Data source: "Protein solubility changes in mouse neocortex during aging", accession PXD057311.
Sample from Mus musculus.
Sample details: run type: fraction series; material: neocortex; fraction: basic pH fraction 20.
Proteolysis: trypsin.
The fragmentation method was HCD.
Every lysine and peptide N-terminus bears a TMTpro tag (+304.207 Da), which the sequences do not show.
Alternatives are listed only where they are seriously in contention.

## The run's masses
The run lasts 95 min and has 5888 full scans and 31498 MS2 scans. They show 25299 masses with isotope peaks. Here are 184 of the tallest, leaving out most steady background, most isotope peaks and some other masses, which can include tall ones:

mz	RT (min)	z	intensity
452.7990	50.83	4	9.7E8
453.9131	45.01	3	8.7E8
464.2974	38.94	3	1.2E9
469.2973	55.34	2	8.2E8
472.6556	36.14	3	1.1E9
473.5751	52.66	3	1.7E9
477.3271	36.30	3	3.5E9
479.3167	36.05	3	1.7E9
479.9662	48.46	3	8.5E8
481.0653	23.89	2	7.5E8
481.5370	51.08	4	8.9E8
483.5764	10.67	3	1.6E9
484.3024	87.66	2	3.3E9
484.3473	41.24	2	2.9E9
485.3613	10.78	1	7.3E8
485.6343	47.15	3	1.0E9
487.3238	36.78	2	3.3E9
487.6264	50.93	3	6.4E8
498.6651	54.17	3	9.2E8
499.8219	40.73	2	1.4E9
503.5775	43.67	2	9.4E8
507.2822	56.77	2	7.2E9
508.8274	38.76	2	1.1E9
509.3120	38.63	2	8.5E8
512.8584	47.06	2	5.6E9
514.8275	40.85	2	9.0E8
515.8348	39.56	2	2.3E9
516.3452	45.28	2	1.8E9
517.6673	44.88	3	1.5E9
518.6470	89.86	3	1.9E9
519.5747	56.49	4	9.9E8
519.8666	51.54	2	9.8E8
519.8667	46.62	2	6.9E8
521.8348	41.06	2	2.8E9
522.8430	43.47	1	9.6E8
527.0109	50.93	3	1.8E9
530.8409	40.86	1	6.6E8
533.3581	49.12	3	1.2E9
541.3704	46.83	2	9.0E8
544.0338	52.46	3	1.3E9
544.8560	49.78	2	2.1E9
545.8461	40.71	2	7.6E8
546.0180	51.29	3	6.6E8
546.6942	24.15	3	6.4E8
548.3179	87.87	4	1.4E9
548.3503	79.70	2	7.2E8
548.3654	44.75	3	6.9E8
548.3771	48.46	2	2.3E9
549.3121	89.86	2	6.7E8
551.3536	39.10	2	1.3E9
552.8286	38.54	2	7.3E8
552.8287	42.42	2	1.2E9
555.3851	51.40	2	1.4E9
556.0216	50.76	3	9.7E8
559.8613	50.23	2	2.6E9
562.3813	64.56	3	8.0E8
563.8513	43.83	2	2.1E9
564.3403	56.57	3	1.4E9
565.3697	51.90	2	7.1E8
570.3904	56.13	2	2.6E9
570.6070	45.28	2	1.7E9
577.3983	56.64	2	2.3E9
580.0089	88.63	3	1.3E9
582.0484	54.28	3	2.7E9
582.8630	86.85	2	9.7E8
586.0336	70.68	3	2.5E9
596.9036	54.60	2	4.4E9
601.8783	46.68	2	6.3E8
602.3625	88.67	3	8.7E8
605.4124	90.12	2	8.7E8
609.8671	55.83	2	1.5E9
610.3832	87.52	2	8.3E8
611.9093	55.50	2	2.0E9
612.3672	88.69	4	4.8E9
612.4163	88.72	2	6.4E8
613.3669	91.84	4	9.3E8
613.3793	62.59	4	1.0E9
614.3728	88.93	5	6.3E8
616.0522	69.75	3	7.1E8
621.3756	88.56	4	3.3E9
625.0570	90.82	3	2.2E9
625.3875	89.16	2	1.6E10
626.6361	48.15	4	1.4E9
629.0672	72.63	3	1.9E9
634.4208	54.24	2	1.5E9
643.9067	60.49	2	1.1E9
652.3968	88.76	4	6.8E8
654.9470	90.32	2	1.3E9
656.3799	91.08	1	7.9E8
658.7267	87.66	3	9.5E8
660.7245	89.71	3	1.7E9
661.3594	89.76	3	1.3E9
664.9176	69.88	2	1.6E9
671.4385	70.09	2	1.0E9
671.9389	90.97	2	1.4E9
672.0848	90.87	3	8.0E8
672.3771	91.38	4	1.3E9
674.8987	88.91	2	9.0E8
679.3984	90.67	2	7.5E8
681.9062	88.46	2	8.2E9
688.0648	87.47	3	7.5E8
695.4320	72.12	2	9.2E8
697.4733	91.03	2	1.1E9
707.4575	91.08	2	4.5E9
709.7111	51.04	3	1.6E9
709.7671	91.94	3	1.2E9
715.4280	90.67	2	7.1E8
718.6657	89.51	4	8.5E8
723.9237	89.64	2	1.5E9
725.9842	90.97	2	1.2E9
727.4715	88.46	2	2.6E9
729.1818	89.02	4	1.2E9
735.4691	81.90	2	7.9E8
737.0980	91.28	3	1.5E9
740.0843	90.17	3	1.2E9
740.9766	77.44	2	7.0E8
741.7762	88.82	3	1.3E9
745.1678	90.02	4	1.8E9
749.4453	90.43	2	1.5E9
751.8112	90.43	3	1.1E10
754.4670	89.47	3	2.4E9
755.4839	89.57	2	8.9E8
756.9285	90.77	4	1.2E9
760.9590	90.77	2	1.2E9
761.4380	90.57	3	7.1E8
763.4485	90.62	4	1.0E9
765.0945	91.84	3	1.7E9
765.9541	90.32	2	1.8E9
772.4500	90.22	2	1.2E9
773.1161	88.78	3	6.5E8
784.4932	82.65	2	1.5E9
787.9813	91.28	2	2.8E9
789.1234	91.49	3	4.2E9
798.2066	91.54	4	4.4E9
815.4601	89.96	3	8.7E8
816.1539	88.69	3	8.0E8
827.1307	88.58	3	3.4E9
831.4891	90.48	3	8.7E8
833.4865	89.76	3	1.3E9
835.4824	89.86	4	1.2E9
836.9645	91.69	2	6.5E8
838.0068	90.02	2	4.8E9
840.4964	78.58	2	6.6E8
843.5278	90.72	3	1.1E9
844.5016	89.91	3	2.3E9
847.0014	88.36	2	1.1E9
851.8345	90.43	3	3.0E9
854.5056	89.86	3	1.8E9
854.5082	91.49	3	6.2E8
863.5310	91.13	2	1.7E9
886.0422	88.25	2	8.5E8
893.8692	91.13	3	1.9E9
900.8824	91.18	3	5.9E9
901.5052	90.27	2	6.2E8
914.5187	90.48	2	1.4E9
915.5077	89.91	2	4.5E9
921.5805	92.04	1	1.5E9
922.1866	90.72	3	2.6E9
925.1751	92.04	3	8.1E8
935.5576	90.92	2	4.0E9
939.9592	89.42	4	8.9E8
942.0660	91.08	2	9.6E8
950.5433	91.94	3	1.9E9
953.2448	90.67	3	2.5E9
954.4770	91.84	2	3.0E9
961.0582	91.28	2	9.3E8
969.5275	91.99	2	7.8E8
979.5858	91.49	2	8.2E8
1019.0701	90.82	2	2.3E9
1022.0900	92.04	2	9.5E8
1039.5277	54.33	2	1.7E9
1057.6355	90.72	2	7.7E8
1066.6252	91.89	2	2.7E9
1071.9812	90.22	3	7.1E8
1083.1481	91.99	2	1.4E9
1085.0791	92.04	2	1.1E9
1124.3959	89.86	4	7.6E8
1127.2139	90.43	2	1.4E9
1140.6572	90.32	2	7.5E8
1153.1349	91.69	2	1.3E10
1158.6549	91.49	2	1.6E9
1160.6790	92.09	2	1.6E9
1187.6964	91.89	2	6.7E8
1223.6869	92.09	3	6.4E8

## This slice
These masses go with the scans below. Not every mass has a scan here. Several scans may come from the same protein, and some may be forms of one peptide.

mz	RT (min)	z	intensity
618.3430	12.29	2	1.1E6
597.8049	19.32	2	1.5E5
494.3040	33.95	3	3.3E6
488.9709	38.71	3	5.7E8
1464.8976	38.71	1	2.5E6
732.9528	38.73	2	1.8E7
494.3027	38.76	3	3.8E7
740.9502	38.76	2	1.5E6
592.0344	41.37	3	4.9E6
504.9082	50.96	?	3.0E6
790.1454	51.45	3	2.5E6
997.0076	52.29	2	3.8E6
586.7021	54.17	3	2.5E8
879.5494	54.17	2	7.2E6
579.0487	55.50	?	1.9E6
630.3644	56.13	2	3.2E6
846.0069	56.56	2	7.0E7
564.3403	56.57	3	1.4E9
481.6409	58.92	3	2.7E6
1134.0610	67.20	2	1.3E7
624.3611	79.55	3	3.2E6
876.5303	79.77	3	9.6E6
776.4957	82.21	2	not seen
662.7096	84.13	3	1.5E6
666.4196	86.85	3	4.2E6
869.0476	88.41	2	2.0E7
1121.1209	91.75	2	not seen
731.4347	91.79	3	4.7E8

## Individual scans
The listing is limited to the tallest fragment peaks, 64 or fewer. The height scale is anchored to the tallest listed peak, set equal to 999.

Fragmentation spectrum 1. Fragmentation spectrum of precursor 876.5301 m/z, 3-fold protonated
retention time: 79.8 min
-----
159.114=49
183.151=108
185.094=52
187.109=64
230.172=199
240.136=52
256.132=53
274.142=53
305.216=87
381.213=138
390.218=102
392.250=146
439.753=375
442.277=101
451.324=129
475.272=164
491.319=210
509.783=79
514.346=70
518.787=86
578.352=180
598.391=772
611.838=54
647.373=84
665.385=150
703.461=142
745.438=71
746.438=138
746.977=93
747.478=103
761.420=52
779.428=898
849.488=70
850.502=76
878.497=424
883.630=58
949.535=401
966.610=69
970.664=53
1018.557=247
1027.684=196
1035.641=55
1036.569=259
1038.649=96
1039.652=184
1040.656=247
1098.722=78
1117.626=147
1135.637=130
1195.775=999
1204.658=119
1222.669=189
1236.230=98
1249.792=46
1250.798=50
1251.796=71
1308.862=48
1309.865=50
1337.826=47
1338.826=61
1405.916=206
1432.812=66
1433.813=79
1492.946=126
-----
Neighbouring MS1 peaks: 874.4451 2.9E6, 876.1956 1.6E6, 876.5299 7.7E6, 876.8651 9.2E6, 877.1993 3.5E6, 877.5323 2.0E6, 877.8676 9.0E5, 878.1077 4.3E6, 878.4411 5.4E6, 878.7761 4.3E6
Top candidate: SVSSNVASVSPIPAGSKK (confidence 0.99)
Source protein: Cytoplasmic dynein 1 light intermediate chain 1 (Dync1li1, Q8R1Q8)
Fragment matches: 159.11 is int VS-CO; 185.09 is int SP; 187.11 is int VS; 256.13 is int VSS-H2O; 274.14 is int VSS; 305.22 is tag ion; 392.25 is b1+; 451.32 is y1+; 491.32 is b2+; 514.35 is y4++; 578.35 is b3+; 598.39 is y6++; 647.37 is b4-H2O+; 665.39 is b4+; 703.46 is y8++; 746.98 is y9++; 747.48 is y9++ isotope; 761.42 is b5-H2O+; 779.43 is b5+; 850.50 is a6+; 878.50 is b6+; 883.63 is y2+; 949.54 is b7+; 970.66 is y3+; 1018.56 is b8-H2O+; 1027.68 is y4+; 1036.57 is b8+; 1098.72 is y5+; 1117.63 is b9-H2O+; 1135.64 is b9+; 1195.78 is y6+; 1204.66 is b10-H2O+; 1222.67 is b10+; 1308.86 is y7+; 1309.87 is y7+ isotope; 1405.92 is y8+; 1432.81 is b12+; 1433.81 is b12+ isotope; 1492.95 is y9+

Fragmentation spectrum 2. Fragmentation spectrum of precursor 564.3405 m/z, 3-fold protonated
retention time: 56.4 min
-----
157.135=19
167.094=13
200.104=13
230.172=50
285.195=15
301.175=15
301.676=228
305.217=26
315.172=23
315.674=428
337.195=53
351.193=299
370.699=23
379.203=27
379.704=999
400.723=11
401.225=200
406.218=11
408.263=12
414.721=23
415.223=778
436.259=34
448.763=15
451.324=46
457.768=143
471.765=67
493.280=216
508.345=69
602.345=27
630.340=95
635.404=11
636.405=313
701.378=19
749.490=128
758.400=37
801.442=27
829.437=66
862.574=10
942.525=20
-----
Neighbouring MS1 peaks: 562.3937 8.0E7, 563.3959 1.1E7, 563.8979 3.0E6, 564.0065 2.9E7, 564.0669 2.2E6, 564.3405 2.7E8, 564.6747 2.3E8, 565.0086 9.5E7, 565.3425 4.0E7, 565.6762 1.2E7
Top candidate: MGHAGAIIAGGK (confidence 0.99)
Source protein: Succinate--CoA ligase [ADP/GDP-forming] subunit alpha, mitochondrial (Suclg1, Q9WUM5)
Fragment matches: 200.10 is int AGA; 305.22 is tag ion; 315.67 is b3++; 351.19 is b4++; 370.70 is b5-H2O++; 379.70 is b5++; 406.22 is b6-H2O++; 408.26 is a1+; 415.22 is b6++; 436.26 is b1+; 451.32 is y1+; 471.77 is b7++; 493.28 is b2+; 508.35 is y2+; 602.35 is a3+; 630.34 is b3+; 636.41 is y4+; 701.38 is b4+; 749.49 is y5+; 758.40 is b5+; 801.44 is a6+; 829.44 is b6+; 862.57 is y6+; 942.53 is b7+

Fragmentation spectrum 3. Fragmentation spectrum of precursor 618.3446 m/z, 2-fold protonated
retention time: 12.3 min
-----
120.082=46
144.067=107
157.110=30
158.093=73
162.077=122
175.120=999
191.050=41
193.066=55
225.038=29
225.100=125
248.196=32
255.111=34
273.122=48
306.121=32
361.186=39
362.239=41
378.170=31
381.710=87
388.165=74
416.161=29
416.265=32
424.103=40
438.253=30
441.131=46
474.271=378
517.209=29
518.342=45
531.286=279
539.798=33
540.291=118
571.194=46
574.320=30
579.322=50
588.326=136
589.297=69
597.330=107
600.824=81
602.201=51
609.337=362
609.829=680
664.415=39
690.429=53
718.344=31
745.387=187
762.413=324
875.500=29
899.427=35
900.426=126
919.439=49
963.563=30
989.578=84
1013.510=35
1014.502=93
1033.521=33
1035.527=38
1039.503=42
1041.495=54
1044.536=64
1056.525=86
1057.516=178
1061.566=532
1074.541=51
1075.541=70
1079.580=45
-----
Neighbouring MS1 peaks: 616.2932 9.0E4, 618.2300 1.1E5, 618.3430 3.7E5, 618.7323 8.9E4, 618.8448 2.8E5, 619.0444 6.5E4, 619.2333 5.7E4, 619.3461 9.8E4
Top candidate: GREDIADR (confidence 0.98)
Source protein: Ras/Rap GTPase-activating protein SynGAP (Syngap1, F6SEU4)
Fragment matches: 157.11 is y1-H2O+; 158.09 is y1-NH3+; 175.12 is y1+; 273.12 is y2-NH3+; 361.19 is y3+; 362.24 is b1+; 381.71 is b4++; 438.25 is b5++; 474.27 is y4+; 518.34 is b2+; 531.29 is b7++; 589.30 is y5+; 609.34 is p-H2O++; 609.83 is p-NH3++; 718.34 is y6+; 745.39 is b4-NH3+; 762.41 is b4+; 875.50 is b5+; 1044.54 is b7-NH3+; 1061.57 is b7+

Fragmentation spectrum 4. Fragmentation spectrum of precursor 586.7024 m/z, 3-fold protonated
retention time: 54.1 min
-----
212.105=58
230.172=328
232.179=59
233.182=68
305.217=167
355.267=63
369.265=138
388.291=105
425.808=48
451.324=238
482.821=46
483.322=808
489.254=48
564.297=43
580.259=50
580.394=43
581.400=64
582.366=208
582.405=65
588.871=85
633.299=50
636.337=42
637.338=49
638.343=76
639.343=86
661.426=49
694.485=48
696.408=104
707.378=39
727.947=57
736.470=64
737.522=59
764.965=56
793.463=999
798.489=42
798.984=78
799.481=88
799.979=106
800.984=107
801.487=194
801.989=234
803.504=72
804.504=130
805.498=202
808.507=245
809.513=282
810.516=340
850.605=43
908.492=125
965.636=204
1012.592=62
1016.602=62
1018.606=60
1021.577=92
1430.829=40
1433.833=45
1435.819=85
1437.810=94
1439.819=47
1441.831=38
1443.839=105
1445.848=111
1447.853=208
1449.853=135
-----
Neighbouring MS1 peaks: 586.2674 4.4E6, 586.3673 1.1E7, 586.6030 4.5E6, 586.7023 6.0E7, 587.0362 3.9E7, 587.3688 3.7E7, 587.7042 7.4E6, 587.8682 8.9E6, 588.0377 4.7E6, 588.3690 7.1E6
Top candidate: KIDPNMK (confidence 0.99)
Source protein: Cytoplasmic dynein 1 light intermediate chain 1 (Dync1li1, Q8R1Q8)
Fragment matches: 305.22 is tag ion; 369.27 is b1++; 425.81 is b2++; 451.32 is y1+; 483.32 is b3++; 582.37 is y2+; 588.87 is b5++; 696.41 is y3+; 737.52 is b1+; 793.46 is y4+; 850.61 is b2+; 908.49 is y5+; 965.64 is b3+; 1021.58 is y6+

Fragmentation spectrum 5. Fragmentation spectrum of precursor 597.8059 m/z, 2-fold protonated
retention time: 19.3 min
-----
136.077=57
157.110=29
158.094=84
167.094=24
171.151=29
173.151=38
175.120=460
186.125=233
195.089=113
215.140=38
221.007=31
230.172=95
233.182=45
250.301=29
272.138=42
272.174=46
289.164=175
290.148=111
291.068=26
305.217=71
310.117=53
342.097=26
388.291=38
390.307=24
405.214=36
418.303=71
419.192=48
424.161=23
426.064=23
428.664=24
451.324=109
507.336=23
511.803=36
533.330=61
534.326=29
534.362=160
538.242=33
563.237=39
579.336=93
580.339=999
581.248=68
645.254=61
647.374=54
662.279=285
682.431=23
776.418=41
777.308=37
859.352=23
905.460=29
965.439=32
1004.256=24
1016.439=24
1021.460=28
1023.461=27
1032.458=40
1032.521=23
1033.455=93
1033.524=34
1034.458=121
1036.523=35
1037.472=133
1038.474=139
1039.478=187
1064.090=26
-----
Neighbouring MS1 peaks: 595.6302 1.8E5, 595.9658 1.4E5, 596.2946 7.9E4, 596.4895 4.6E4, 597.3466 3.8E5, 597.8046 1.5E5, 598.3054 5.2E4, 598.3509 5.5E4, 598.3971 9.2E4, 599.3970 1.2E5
Top candidate: LDNEEDR (confidence 0.99)
Source protein: G protein-coupled receptor kinase 3 (Grk3, Q3UYH7)
Fragment matches: 157.11 is y1-H2O+; 158.09 is y1-NH3+; 175.12 is y1+; 272.14 is y2-H2O+; 290.15 is y2+; 305.22 is tag ion; 390.31 is a1+; 418.30 is b1+; 419.19 is y3+; 533.33 is b2+; 645.25 is y5-NH3+; 647.37 is b3+; 662.28 is y5+; 776.42 is b4+; 777.31 is y6+; 905.46 is b5+

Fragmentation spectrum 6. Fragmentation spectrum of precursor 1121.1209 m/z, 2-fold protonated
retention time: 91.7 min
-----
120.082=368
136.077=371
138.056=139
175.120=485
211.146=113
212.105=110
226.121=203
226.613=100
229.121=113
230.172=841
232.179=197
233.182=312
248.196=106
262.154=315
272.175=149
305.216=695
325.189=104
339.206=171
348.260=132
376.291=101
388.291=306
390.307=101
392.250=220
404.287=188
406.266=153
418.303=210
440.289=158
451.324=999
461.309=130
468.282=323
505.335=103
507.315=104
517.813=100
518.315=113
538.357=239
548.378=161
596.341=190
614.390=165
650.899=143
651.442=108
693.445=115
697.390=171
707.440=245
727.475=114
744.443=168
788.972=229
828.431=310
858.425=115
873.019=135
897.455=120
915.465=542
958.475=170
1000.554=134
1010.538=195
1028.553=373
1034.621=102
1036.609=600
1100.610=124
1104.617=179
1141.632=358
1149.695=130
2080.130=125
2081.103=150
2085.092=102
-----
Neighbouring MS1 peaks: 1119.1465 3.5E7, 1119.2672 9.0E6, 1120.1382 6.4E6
Top candidate: YQTMSILPM[Oxidation]ELYK (confidence 0.99)
Source protein: Ras/Rap GTPase-activating protein SynGAP (Syngap1, F6SEU4)
Fragment matches: 136.08 is immonium Y; 305.22 is tag ion; 440.29 is a1+; 451.32 is y1+; 468.28 is b1+; 596.34 is b2+; 614.39 is y2+; 697.39 is b3+; 727.48 is y3+; 828.43 is b4+; 897.46 is b5-H2O+; 915.47 is b5+; 1000.55 is a6+; 1010.54 is b6-H2O+; 1028.55 is b6+; 1036.61 is y6-CH4SO+; 1100.61 is y6+; 1141.63 is b7+; 1149.70 is y7-CH4SO+

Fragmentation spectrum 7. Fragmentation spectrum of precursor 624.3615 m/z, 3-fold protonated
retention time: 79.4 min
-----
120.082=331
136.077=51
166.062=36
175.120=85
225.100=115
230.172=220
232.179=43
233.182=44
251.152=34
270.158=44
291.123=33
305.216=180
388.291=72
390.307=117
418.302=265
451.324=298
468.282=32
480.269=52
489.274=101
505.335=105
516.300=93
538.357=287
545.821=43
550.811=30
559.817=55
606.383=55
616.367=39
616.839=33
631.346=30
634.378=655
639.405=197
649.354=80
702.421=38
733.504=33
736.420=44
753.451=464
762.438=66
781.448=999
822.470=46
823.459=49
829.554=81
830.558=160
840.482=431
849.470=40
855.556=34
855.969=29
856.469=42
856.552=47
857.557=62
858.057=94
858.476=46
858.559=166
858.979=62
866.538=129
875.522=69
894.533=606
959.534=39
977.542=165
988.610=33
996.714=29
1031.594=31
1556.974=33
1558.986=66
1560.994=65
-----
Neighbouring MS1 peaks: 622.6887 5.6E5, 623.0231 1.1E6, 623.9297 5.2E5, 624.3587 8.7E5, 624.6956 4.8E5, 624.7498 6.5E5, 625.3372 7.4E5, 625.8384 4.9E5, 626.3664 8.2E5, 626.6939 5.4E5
Top candidate: LSEFIHSNTSK (confidence 0.99)
Source protein: Protein TASOR (Tasor, Q69ZR9)
Fragment matches: 120.08 is immonium F; 225.10 is int HS; 251.15 is int IH; 305.22 is tag ion; 390.31 is a1+; 418.30 is b1+; 451.32 is y1+; 480.27 is y6-H2O++; 489.27 is y6++; 505.34 is b2+; 516.30 is b6++; 538.36 is y2+; 545.82 is y7++; 550.81 is b7-H2O++; 559.82 is b7++; 606.38 is a3+; 616.37 is b3-H2O+; 616.84 is b8++; 634.38 is b3+; 639.41 is y3+; 736.42 is y4-NH3+; 753.45 is y4+; 781.45 is b4+; 822.47 is y5-H2O+; 823.46 is y5-NH3+; 840.48 is y5+; 866.54 is a5+; 894.53 is b5+; 959.53 is y6-H2O+; 977.54 is y6+; 1031.59 is b6+

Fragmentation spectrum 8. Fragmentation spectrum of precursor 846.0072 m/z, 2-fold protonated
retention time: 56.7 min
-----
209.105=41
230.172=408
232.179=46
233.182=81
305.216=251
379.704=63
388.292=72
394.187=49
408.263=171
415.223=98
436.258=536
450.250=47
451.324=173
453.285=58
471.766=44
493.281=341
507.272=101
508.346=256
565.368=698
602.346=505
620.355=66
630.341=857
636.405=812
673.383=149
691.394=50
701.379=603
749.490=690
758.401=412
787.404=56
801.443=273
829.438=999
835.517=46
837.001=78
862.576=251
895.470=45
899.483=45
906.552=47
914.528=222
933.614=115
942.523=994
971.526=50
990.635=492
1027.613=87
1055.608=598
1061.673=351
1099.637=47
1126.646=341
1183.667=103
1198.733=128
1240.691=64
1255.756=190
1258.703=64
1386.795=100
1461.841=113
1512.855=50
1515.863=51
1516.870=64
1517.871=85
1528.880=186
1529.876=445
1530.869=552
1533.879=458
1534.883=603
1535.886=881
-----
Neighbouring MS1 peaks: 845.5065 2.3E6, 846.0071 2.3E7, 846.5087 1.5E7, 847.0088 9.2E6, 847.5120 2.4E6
The same neutral mass as scan 2, at another charge and at about the same time. Recurring here: that scan's b6++, b7+, b7++, y1+, y2+, y4+, y5+ and y6+.
Top candidate: MGHAGAIIAGGK (confidence 0.99)
Source protein: Succinate--CoA ligase [ADP/GDP-forming] subunit alpha, mitochondrial (Suclg1, Q9WUM5)
Fragment matches: 209.11 is int HA; 305.22 is tag ion; 408.26 is a1+; 415.22 is b6++; 436.26 is b1+; 451.32 is y1+; 471.77 is b7++; 493.28 is b2+; 508.35 is y2+; 565.37 is y3+; 602.35 is a3+; 630.34 is b3+; 636.41 is y4+; 673.38 is a4+; 701.38 is b4+; 749.49 is y5+; 758.40 is b5+; 801.44 is a6+; 829.44 is b6+; 837.00 is p-H2O++; 862.58 is y6+; 914.53 is a7+; 933.61 is y7+; 942.52 is b7+; 990.64 is y8+; 1027.61 is a8+; 1055.61 is b8+; 1061.67 is y9+; 1126.65 is b9+; 1183.67 is b10+; 1198.73 is y10+; 1240.69 is b11+; 1255.76 is y11+

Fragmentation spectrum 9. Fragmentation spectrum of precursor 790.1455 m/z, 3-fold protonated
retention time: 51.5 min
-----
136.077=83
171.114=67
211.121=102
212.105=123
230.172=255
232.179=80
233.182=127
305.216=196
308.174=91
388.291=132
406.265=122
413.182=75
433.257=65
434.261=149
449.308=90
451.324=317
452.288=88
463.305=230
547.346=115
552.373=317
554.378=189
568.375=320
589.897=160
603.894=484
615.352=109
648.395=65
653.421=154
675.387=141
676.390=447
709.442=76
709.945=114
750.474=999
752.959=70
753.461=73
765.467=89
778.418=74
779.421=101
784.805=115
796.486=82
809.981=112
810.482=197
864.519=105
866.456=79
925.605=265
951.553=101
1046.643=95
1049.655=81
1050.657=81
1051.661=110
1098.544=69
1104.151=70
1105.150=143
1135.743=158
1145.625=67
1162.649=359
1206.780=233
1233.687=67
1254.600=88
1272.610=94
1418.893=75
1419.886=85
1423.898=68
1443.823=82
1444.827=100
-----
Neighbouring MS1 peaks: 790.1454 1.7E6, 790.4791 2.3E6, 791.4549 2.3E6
Top candidate: TSKPLAPNSNPTTK (confidence 0.99)
Source protein: Zinc finger E-box-binding homeobox 2 (Zeb2, Q9R0G7)
Fragment matches: 212.11 is int PN; 305.22 is tag ion; 406.27 is b1+; 413.18 is int PNSN; 451.32 is y1+; 463.31 is b3++; 552.37 is y2+; 568.38 is b5++; 603.89 is b6++; 653.42 is y3+; 709.44 is b8++; 709.95 is b8++ isotope; 750.47 is y4+; 752.96 is b9++; 753.46 is b9++ isotope; 809.98 is b10++; 810.48 is b10++ isotope; 864.52 is y5+; 925.61 is b3+; 951.55 is y6+; 1135.74 is b5+; 1145.63 is y8-NH3+; 1162.65 is y8+; 1206.78 is b6+; 1233.69 is y9+; 1443.82 is y11+; 1444.83 is y11+ isotope

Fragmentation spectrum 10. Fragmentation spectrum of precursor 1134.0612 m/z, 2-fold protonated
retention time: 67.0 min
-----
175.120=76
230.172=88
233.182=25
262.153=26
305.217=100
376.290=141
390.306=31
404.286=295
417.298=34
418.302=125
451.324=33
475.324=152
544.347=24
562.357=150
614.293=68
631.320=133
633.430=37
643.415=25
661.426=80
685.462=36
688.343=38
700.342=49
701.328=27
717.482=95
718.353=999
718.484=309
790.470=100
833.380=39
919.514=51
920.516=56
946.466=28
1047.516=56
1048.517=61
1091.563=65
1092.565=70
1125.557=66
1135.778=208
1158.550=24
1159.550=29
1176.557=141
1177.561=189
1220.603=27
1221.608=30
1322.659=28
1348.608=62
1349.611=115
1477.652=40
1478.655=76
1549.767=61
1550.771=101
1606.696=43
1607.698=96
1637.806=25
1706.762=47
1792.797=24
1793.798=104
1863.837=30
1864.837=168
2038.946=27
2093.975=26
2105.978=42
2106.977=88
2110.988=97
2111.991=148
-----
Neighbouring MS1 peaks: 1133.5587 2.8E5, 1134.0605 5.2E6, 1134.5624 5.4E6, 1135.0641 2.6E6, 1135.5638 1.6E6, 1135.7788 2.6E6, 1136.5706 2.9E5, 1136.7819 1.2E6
Top candidate: VASVEEGDETLDSPGSQSR (confidence 0.99)
Source protein: Isoform 4 of 1-phosphatidylinositol 4,5-bisphosphate phosphodiesterase eta-2 (Plch2, A2AP18-4) (or a close relative)
Fragment matches: 175.12 is y1+; 262.15 is y2+; 305.22 is tag ion; 376.29 is a1+; 404.29 is b1+; 475.32 is b2+; 544.35 is b3-H2O+; 562.36 is b3+; 614.29 is y6-NH3+; 631.32 is y6+; 633.43 is a4+; 643.42 is b4-H2O+; 661.43 is b4+; 700.34 is y7-H2O+; 701.33 is y7-NH3+; 718.35 is y7+; 790.47 is b5+; 833.38 is y8+; 919.51 is b6+; 920.52 is b6+ isotope; 946.47 is y9+; 1047.52 is y10+; 1048.52 is y10+ isotope; 1091.56 is b8+; 1092.57 is b8+ isotope; 1125.56 is p-NH3++; 1158.55 is y11-H2O+; 1159.55 is y11-H2O+ isotope; 1176.56 is y11+; 1177.56 is y11+ isotope; 1220.60 is b9+; 1221.61 is b9+ isotope; 1348.61 is y13+; 1477.65 is y14+; 1549.77 is b12+; 1550.77 is b12+ isotope; 1606.70 is y15+; 1792.80 is y17+; 1863.84 is y18+

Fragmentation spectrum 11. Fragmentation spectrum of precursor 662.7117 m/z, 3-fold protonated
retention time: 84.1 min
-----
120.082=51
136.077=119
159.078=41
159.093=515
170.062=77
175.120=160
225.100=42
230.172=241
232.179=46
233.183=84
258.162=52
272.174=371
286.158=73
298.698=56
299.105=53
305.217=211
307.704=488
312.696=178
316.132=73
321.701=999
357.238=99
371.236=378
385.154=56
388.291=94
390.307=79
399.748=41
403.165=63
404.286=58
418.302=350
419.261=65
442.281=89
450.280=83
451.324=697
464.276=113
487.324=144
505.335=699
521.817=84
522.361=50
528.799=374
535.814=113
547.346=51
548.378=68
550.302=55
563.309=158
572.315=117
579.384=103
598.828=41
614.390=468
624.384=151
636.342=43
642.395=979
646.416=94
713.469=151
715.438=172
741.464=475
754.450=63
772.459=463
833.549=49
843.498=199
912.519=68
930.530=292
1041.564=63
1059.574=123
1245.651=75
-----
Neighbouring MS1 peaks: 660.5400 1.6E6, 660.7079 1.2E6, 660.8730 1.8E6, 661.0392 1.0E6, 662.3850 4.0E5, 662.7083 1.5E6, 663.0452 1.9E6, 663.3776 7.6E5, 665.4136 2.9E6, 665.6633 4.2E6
Top candidate: ISHVWESAGTYK (confidence 0.99)
Source protein: Tyrosine-protein kinase Mer (Mertk, Q60805)
Fragment matches: 136.08 is immonium Y; 159.08 is int SA; 159.09 is immonium W; 225.10 is int SH; 258.16 is int VW-CO; 286.16 is int VW; 305.22 is tag ion; 312.70 is b3-H2O++; 316.13 is int WE; 321.70 is b3++; 371.24 is b4++; 385.15 is int WES-H2O; 390.31 is a1+; 403.17 is int WES; 418.30 is b1+; 451.32 is y1+; 464.28 is b5++; 487.32 is b2-H2O+; 505.34 is b2+; 528.80 is b6++; 563.31 is b7-H2O++; 572.32 is b7++; 598.83 is b8-H2O++; 614.39 is y2+; 624.38 is b3-H2O+; 636.34 is b9++; 642.40 is b3+; 713.47 is a4+; 715.44 is y3+; 741.46 is b4+; 754.45 is y4-H2O+; 772.46 is y4+; 843.50 is y5+; 912.52 is y6-H2O+; 930.53 is y6+; 1041.56 is y7-H2O+; 1059.57 is y7+; 1245.65 is y8+

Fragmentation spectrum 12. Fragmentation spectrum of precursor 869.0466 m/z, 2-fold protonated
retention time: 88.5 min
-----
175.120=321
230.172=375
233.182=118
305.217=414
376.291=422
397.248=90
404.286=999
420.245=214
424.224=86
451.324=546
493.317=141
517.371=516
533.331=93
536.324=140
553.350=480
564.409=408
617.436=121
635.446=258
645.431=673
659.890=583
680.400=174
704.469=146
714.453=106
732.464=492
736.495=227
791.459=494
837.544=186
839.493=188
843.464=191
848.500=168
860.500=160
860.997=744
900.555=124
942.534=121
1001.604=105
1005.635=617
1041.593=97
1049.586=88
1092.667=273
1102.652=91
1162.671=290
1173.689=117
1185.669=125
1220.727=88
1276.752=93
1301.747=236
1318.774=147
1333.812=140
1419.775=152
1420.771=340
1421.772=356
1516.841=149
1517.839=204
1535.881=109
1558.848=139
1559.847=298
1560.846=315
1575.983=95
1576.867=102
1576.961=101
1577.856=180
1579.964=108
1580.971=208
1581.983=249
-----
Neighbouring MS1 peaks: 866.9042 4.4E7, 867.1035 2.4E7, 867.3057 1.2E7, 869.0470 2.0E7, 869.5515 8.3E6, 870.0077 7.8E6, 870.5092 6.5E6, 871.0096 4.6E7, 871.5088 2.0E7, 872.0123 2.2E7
Top candidate: VLQSPATTALK (confidence 0.99)
Source protein: Polyribonucleotide nucleotidyltransferase 1, mitochondrial (Pnpt1, Q8K1R3)
Fragment matches: 305.22 is tag ion; 376.29 is a1+; 404.29 is b1+; 451.32 is y1+; 517.37 is b2+; 564.41 is y2+; 617.44 is a3+; 635.45 is y3+; 645.43 is b3+; 704.47 is a4+; 714.45 is b4-H2O+; 732.46 is b4+; 736.50 is y4+; 837.54 is y5+; 900.56 is b6+; 1001.60 is b7+; 1005.64 is y7+; 1092.67 is y8+; 1102.65 is b8+; 1173.69 is b9+; 1220.73 is y9+; 1333.81 is y10+
Probably mixed in: DLFYVSRPPLAR, 2+, precursor 869.51. Ions: 175.12 is y1+; 533.33 is b2+; 553.35 is y5+; 680.40 is b3+; 843.46 is b4+; 942.53 is b5+; 1185.67 is b7+; 1318.77 is y11+

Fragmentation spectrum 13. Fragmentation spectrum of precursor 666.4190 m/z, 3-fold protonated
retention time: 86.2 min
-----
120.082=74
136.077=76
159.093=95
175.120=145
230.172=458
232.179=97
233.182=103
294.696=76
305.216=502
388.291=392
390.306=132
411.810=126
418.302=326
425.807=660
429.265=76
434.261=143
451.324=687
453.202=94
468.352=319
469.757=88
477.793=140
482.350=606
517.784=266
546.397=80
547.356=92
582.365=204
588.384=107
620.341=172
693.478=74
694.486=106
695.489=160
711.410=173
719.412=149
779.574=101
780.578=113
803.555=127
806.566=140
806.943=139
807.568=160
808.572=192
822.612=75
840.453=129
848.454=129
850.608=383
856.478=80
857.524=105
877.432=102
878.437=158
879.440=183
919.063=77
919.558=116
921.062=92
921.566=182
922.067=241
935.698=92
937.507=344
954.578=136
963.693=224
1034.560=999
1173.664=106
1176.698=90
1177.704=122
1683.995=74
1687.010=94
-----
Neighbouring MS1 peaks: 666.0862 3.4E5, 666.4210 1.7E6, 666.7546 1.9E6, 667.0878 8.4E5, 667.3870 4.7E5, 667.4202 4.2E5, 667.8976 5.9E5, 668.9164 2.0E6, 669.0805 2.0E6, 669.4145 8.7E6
Top candidate: LKIPPEEMK (confidence 0.99)
Source protein: Cytoplasmic dynein 1 light intermediate chain 1 (Dync1li1, Q8R1Q8)
Fragment matches: 305.22 is tag ion; 390.31 is a1+; 418.30 is b1+; 425.81 is b2++; 451.32 is y1+; 453.20 is int PPEE; 482.35 is b3++; 517.78 is y6++; 546.40 is int KI; 582.37 is y2+; 711.41 is y3+; 822.61 is a2+; 840.45 is y4+; 850.61 is b2+; 935.70 is a3+; 937.51 is y5+; 963.69 is b3+; 1034.56 is y6+

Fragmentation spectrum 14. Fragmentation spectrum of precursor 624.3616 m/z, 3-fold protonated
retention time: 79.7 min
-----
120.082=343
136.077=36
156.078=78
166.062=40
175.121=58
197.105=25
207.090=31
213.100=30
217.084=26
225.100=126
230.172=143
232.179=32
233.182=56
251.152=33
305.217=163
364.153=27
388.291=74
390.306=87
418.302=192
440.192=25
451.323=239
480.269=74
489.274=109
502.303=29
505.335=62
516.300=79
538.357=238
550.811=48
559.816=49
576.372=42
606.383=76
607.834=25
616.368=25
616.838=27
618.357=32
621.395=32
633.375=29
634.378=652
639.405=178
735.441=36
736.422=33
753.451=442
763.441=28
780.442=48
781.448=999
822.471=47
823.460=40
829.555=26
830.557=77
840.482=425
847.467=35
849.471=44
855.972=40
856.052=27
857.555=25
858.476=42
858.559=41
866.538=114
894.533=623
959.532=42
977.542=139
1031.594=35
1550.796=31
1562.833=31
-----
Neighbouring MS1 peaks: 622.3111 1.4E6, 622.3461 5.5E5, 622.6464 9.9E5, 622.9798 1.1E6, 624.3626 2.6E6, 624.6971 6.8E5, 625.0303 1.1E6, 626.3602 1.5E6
The same precursor as scan 7 and at about the same time. The peaks in common include scan 7's b8++, y1+, y2+, y3+, y4+, y5+, y6+ and y6++.
Top candidate: LSEFIHSNTSK (confidence 0.99)
Source protein: Protein TASOR (Tasor, Q69ZR9)
Fragment matches: 120.08 is immonium F; 197.11 is int HS-CO; 207.09 is int HS-H2O; 217.08 is int SE; 225.10 is int HS; 251.15 is int IH; 305.22 is tag ion; 364.15 is int SEF; 390.31 is a1+; 418.30 is b1+; 440.19 is int HSNT; 451.32 is y1+; 480.27 is y6-H2O++; 489.27 is y6++; 505.34 is b2+; 516.30 is b6++; 538.36 is y2+; 550.81 is b7-H2O++; 559.82 is b7++; 606.38 is a3+; 607.83 is b8-H2O++; 616.37 is b3-H2O+; 616.84 is b8++; 618.36 is p-H2O+++; 621.40 is y3-H2O+; 634.38 is b3+; 639.41 is y3+; 735.44 is y4-H2O+; 736.42 is y4-NH3+; 753.45 is y4+; 763.44 is b4-H2O+; 781.45 is b4+; 822.47 is y5-H2O+; 823.46 is y5-NH3+; 840.48 is y5+; 866.54 is a5+; 894.53 is b5+; 959.53 is y6-H2O+; 977.54 is y6+; 1031.59 is b6+

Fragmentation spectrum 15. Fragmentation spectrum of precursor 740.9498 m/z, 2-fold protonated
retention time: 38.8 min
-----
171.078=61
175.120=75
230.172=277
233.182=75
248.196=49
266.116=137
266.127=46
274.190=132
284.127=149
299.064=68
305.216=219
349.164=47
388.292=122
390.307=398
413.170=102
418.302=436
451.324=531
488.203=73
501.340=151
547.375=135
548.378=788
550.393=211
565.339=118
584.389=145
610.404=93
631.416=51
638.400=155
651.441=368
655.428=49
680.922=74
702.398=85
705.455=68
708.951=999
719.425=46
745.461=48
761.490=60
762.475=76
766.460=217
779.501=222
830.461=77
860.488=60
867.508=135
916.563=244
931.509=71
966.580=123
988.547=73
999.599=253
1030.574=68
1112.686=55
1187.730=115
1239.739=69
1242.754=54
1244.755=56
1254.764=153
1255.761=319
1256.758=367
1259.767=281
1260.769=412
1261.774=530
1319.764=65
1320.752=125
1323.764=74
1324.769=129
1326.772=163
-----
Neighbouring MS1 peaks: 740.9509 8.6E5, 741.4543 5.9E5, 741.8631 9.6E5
Top candidate: IM[Oxidation]HQTVK (confidence 0.99)
Source protein: Hexokinase-1 (Hk1, P17710)
Fragment matches: 305.22 is tag ion; 390.31 is a1+; 418.30 is b1+; 451.32 is y1+; 501.34 is b2-CH4SO+; 550.39 is y2+; 565.34 is b2+; 638.40 is b3-CH4SO+; 651.44 is y3+; 702.40 is b3+; 708.95 is p-CH4SO++; 761.49 is y4-H2O+; 762.48 is y4-NH3+; 766.46 is b4-CH4SO+; 779.50 is y4+; 830.46 is b4+; 867.51 is b5-CH4SO+; 916.56 is y5+; 931.51 is b5+; 966.58 is b6-CH4SO+; 999.60 is y6-CH4SO+; 1030.57 is b6+

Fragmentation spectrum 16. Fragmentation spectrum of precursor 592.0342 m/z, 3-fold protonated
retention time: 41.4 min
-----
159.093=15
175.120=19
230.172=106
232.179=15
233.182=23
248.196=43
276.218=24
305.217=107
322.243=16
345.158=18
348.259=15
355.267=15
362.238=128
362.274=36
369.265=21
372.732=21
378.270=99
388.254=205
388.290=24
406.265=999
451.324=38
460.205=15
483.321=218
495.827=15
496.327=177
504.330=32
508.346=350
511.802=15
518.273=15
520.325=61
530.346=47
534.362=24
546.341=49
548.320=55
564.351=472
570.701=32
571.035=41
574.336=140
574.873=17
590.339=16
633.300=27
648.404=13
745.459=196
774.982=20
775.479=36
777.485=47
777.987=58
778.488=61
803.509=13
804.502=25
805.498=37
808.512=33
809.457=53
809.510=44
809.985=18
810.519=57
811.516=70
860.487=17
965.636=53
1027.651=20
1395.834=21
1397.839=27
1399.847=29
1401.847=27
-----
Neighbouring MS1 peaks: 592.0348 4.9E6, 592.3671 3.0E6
Compared with scan 4, this peptide measures about 16.00 Da heavier. Recurring here: scan 4's b1++, b3+, b3++ and y1+. Moved by the same mass: that scan's y4+ to 809.46.
Top candidate: KIDPNM[Oxidation]K (confidence 0.80) or anything else (confidence 0.20)
Source protein: Cytoplasmic dynein 1 light intermediate chain 1 (Dync1li1, Q8R1Q8), if the peptide is right
Fragment matches: 305.22 is tag ion; 369.27 is b1++; 451.32 is y1+; 483.32 is b3++; 534.36 is y2-CH4SO+; 570.70 is p-CH4SO+++; 571.04 is p-CH4SO+++ isotope; 648.40 is y3-CH4SO+; 745.46 is y4-CH4SO+; 809.46 is y4+; 860.49 is y5-CH4SO+; 965.64 is b3+

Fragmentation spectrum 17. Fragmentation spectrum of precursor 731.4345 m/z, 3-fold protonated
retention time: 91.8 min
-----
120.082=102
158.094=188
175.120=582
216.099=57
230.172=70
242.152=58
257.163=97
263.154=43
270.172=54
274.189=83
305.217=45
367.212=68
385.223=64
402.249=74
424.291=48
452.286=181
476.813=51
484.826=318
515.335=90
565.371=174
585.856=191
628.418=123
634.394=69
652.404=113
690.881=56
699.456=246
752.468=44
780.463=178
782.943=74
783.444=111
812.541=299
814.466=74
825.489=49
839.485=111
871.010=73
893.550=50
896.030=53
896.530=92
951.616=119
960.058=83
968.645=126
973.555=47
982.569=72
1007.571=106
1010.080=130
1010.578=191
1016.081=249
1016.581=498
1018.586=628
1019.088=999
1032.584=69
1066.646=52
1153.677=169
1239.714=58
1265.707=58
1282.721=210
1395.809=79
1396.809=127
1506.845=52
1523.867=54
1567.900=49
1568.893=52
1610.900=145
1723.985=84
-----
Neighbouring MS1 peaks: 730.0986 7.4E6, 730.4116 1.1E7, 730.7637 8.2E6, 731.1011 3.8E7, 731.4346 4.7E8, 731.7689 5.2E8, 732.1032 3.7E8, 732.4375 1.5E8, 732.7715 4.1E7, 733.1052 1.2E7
Top candidate: FLSQIESDRLALLQVR (confidence 0.99)
Source protein: Hexokinase-1 (Hk1, P17710) (or a close relative)
Fragment matches: 120.08 is immonium F; 158.09 is y1-NH3+; 175.12 is y1+; 216.10 is int SQ; 242.15 is int QI; 257.16 is y2-NH3+; 274.19 is y2+; 305.22 is tag ion; 385.22 is y3-NH3+; 402.25 is y3+; 424.29 is a1+; 452.29 is b1+; 484.83 is y8++; 515.34 is y4+; 565.37 is b2+; 585.86 is y10++; 628.42 is y5+; 634.39 is b3-H2O+; 652.40 is b3+; 690.88 is b9++; 699.46 is y6+; 752.47 is a4+; 780.46 is b4+; 782.94 is b11++; 783.44 is b11++ isotope; 812.54 is y7+; 814.47 is y14++; 839.49 is b12++; 871.01 is y15++; 893.55 is b5+; 896.03 is b13++; 896.53 is b13++ isotope; 951.62 is y8-NH3+; 960.06 is b14++; 968.65 is y8+; 1066.65 is y9-NH3+; 1153.68 is y10-NH3+; 1282.72 is y11-NH3+; 1395.81 is y12-NH3+; 1396.81 is y12-NH3+ isotope; 1523.87 is y13-NH3+; 1610.90 is y14-NH3+; 1723.99 is y15-NH3+

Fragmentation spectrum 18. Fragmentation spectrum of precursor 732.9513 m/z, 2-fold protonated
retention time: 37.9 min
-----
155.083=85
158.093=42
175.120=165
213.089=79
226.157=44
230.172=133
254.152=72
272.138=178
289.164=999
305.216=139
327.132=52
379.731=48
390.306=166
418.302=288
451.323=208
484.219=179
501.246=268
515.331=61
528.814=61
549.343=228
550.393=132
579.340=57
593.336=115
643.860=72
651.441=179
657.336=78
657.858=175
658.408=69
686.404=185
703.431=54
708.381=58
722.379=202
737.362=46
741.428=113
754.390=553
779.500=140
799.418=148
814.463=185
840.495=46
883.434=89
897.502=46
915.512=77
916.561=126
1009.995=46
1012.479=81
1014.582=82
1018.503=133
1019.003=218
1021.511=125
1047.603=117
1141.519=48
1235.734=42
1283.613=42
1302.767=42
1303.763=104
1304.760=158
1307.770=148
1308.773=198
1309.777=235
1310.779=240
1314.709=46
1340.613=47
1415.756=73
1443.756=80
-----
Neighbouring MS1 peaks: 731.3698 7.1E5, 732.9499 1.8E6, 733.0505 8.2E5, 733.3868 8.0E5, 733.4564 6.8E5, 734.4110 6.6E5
Compared with scan 15, the neutral mass is about 16.00 Da lighter. Shared peaks include scan 15's b1+, y1+, y2+, y3+, y4+ and y5+. Shifted by that mass: scan 15's b2+ to 549.34, b3+ to 686.40, b4+ to 814.46, b5+ to 915.51, b6+ to 1014.58.
Top candidate: IMHQTVK (confidence 0.99)
Source protein: Hexokinase-1 (Hk1, P17710)
Fragment matches: 305.22 is tag ion; 390.31 is a1+; 418.30 is b1+; 451.32 is y1+; 549.34 is b2+; 550.39 is y2+; 651.44 is y3+; 658.41 is a3+; 686.40 is b3+; 779.50 is y4+; 814.46 is b4+; 897.50 is b5-H2O+; 915.51 is b5+; 916.56 is y5+; 1014.58 is b6+; 1047.60 is y6+
Probably mixed in: ARPEVAQEEEPGVPDNR, 3+, precursor 733.05. Ions: 175.12 is y1+; 289.16 is y2+; 501.25 is y4+; 657.34 is y6+; 754.39 is y7+; 883.43 is y8+; 1012.48 is y9+; 1141.52 is y10+; 1314.71 is b9+; 1340.61 is y12+; 1443.76 is b10+

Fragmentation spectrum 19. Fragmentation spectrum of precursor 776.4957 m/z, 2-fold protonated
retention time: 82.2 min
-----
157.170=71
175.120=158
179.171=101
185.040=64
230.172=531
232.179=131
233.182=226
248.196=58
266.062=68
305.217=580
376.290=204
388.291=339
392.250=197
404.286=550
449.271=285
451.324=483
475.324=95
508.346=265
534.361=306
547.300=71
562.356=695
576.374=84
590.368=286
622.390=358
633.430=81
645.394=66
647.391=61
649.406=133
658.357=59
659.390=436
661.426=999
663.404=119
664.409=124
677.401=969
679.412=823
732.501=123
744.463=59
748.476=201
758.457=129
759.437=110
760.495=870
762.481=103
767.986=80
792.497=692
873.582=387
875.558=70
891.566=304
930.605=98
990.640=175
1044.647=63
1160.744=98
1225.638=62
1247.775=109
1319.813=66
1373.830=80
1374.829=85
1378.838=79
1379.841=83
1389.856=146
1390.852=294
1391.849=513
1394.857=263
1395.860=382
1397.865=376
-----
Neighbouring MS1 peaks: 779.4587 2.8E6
Top candidate: SGIVVLGNGK (confidence 0.99)
Source protein: F-box only protein 10 (Fbxo10, Q7TQF2)
Fragment matches: 305.22 is tag ion; 392.25 is b1+; 449.27 is b2+; 451.32 is y1+; 508.35 is y2+; 534.36 is a3+; 562.36 is b3+; 622.39 is y3+; 633.43 is a4+; 661.43 is b4+; 679.41 is y4+; 732.50 is a5+; 760.50 is b5+; 767.99 is p-NH3++; 792.50 is y5+; 873.58 is b6+; 891.57 is y6+; 930.61 is b7+; 990.64 is y7+; 1044.65 is b8+; 1160.74 is y9+

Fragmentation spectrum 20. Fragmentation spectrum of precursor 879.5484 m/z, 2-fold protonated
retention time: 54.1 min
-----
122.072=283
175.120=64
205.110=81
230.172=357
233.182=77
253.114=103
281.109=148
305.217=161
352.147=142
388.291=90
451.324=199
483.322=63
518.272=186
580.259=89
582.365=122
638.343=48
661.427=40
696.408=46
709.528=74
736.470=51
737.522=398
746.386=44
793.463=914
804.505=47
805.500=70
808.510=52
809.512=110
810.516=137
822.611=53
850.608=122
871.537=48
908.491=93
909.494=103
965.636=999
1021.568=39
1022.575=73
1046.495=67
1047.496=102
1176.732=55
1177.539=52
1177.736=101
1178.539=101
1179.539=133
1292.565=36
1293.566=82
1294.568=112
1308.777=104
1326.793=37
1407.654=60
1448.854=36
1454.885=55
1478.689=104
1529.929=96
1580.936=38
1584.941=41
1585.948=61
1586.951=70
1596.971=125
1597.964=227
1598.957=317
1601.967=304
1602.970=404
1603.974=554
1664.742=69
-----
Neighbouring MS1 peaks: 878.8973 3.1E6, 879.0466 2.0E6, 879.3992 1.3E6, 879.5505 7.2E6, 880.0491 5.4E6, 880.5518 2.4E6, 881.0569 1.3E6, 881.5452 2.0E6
The same neutral mass as scan 4, at another charge and at about the same time. The peaks in common include that scan's b2+, b3+, y1+, y2+, y3+, y4+, y5+ and y6+.
Top candidate: KIDPNMK (confidence 0.99)
Source protein: Cytoplasmic dynein 1 light intermediate chain 1 (Dync1li1, Q8R1Q8)
Fragment matches: 305.22 is tag ion; 451.32 is y1+; 582.37 is y2+; 696.41 is y3+; 709.53 is a1+; 737.52 is b1+; 793.46 is y4+; 822.61 is a2+; 850.61 is b2+; 908.49 is y5+; 909.49 is y5+ isotope; 965.64 is b3+; 1021.57 is y6+; 1176.73 is b5+

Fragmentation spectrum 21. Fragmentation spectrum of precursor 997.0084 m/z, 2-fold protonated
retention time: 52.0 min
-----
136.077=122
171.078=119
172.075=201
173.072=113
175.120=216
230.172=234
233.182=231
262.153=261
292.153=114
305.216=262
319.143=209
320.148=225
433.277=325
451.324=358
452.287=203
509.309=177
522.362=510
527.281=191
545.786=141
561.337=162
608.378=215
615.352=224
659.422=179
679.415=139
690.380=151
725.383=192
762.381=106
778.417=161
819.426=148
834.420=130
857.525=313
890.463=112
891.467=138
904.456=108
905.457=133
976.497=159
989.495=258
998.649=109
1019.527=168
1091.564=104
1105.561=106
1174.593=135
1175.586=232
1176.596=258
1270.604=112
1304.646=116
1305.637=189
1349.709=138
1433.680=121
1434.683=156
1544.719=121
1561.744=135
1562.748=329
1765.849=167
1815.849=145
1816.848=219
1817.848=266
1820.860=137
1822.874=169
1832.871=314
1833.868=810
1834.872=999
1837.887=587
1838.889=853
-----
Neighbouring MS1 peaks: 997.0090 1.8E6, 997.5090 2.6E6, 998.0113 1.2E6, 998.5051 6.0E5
Top candidate: QQEEAQAAAAAASAESR (confidence 0.90)
Source protein: Sodium channel protein type 2 subunit alpha (Scn2a, B1AWN6)
Fragment matches: 175.12 is y1+; 262.15 is y2+; 305.22 is tag ion; 433.28 is b1+; 561.34 is b2+; 690.38 is b3+; 762.38 is y8+; 819.43 is b4+; 890.46 is b5+; 904.46 is y10+; 1174.59 is y13+

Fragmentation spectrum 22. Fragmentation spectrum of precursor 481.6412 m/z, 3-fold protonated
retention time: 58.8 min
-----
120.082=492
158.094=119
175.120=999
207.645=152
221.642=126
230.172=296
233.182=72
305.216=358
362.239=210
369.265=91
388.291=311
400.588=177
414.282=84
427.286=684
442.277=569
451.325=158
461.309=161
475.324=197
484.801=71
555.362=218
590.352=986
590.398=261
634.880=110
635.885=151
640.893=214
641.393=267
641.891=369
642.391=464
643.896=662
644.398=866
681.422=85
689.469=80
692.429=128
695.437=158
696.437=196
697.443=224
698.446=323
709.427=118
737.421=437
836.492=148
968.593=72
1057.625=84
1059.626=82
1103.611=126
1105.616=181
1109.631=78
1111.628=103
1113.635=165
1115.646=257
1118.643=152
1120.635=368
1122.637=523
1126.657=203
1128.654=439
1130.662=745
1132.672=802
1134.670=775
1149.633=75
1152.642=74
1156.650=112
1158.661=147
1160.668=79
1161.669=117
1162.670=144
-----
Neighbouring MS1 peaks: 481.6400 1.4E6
Top candidate: GIDFVKR (confidence 0.99)
Source protein: Sodium channel protein type 2 subunit alpha (Scn2a, B1AWN6) (or a close relative)
Fragment matches: 120.08 is immonium F; 158.09 is y1-NH3+; 175.12 is y1+; 305.22 is tag ion; 362.24 is b1+; 427.29 is y4++; 475.32 is b2+; 484.80 is y5++; 590.35 is b3+; 590.40 is y2-NH3+; 689.47 is y3-NH3+; 709.43 is a4+; 737.42 is b4+; 836.49 is b5+; 968.59 is y5+

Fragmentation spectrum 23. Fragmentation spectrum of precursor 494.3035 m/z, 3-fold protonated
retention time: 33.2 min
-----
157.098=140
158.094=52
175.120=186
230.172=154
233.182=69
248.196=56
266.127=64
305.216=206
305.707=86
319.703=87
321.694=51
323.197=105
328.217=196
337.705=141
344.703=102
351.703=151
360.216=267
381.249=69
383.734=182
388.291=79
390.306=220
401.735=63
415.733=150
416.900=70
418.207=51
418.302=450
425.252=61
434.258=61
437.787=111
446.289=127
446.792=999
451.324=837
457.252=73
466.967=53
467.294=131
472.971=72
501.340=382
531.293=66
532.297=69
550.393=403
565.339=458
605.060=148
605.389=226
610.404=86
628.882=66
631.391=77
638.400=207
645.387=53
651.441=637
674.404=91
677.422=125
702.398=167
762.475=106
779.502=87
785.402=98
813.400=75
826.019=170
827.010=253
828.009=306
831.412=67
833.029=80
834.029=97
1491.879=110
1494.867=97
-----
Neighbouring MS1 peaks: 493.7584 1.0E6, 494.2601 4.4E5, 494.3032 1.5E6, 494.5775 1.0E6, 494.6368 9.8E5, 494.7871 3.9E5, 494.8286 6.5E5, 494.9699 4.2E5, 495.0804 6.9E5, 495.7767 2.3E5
Same neutral mass as scan 15, in a different charge state, but 6 min earlier. The peaks in common include that scan's b1+, b2+, b3+, y1+, y2+, y3+ and y4+.
Top candidate: IM[Oxidation]HQTVK (confidence 0.99)
Source protein: Hexokinase-1 (Hk1, P17710)
Fragment matches: 305.22 is tag ion; 351.70 is b3++; 381.25 is y4-H2O++; 390.31 is a1+; 415.73 is b4++; 418.30 is b1+; 451.32 is y1+; 457.25 is b5-H2O++; 472.97 is p-CH4SO+++; 501.34 is b2-CH4SO+; 550.39 is y2+; 565.34 is b2+; 638.40 is b3-CH4SO+; 651.44 is y3+; 674.40 is a3+; 702.40 is b3+; 762.48 is y4-NH3+; 779.50 is y4+

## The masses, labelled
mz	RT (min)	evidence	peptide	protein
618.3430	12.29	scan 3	GREDIADR	Syngap1
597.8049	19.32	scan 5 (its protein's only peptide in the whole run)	LDNEEDR	Grk3 (rests on one peptide)
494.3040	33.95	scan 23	IM[Oxidation]HQTVK	Hk1
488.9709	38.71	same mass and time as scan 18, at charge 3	IMHQTVK	Hk1
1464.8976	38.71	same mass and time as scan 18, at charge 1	IMHQTVK	Hk1
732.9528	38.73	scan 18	IMHQTVK	Hk1
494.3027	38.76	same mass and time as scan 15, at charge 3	IM[Oxidation]HQTVK	Hk1
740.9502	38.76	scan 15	IM[Oxidation]HQTVK	Hk1
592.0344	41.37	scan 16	KIDPNM[Oxidation]K (uncertain)	Dync1li1, if the peptide is right
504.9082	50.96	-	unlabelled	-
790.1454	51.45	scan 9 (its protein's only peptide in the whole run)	TSKPLAPNSNPTTK	Zeb2 (rests on one peptide)
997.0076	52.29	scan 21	QQEEAQAAAAAASAESR	Scn2a
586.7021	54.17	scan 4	KIDPNMK	Dync1li1
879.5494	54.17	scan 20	KIDPNMK	Dync1li1
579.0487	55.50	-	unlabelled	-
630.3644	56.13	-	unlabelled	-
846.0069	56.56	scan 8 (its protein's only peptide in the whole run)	MGHAGAIIAGGK	Suclg1 (rests on one peptide)
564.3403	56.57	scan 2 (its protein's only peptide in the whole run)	MGHAGAIIAGGK	Suclg1 (rests on one peptide)
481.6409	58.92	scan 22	GIDFVKR	Scn2a (or a close relative)
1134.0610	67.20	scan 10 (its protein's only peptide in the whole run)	VASVEEGDETLDSPGSQSR	Plch2 (or a close relative) (rests on one peptide)
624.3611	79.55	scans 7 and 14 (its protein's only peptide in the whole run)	LSEFIHSNTSK	Tasor (rests on one peptide)
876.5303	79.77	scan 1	SVSSNVASVSPIPAGSKK	Dync1li1
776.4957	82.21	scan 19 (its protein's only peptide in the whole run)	SGIVVLGNGK	Fbxo10 (rests on one peptide)
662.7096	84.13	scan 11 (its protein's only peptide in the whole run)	ISHVWESAGTYK	Mertk (rests on one peptide)
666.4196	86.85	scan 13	LKIPPEEMK	Dync1li1
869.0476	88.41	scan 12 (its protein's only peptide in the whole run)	VLQSPATTALK	Pnpt1 (rests on one peptide)
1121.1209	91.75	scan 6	YQTMSILPM[Oxidation]ELYK	Syngap1
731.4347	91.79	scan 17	FLSQIESDRLALLQVR	Hk1 (or a close relative)

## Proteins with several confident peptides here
- Scans 1, 4, 13 and 20: 3 peptides of Cytoplasmic dynein 1 light intermediate chain 1 (Dync1li1, Q8R1Q8). These scans cover residues 176-184 and 412-435 of its 523 residues. Scan 16 may belong here too.
- Scans 3 and 6: 2 peptides of Ras/Rap GTPase-activating protein SynGAP (Syngap1, F6SEU4). These scans cover residues 406-418 and 580-587 of its 1340 residues.
- Scans 15, 17, 18 and 23: 2 peptides of Hexokinase-1 (Hk1, P17710). These scans cover residues 842-857 and 930-936 of its 974 residues. 1 of the peptides could also come from a close relative.
- Scans 21 and 22: 2 peptides of Sodium channel protein type 2 subunit alpha (Scn2a, B1AWN6). These scans cover residues 456-472 and 1014-1020 of its 2006 residues. 1 of the peptides could also come from a close relative.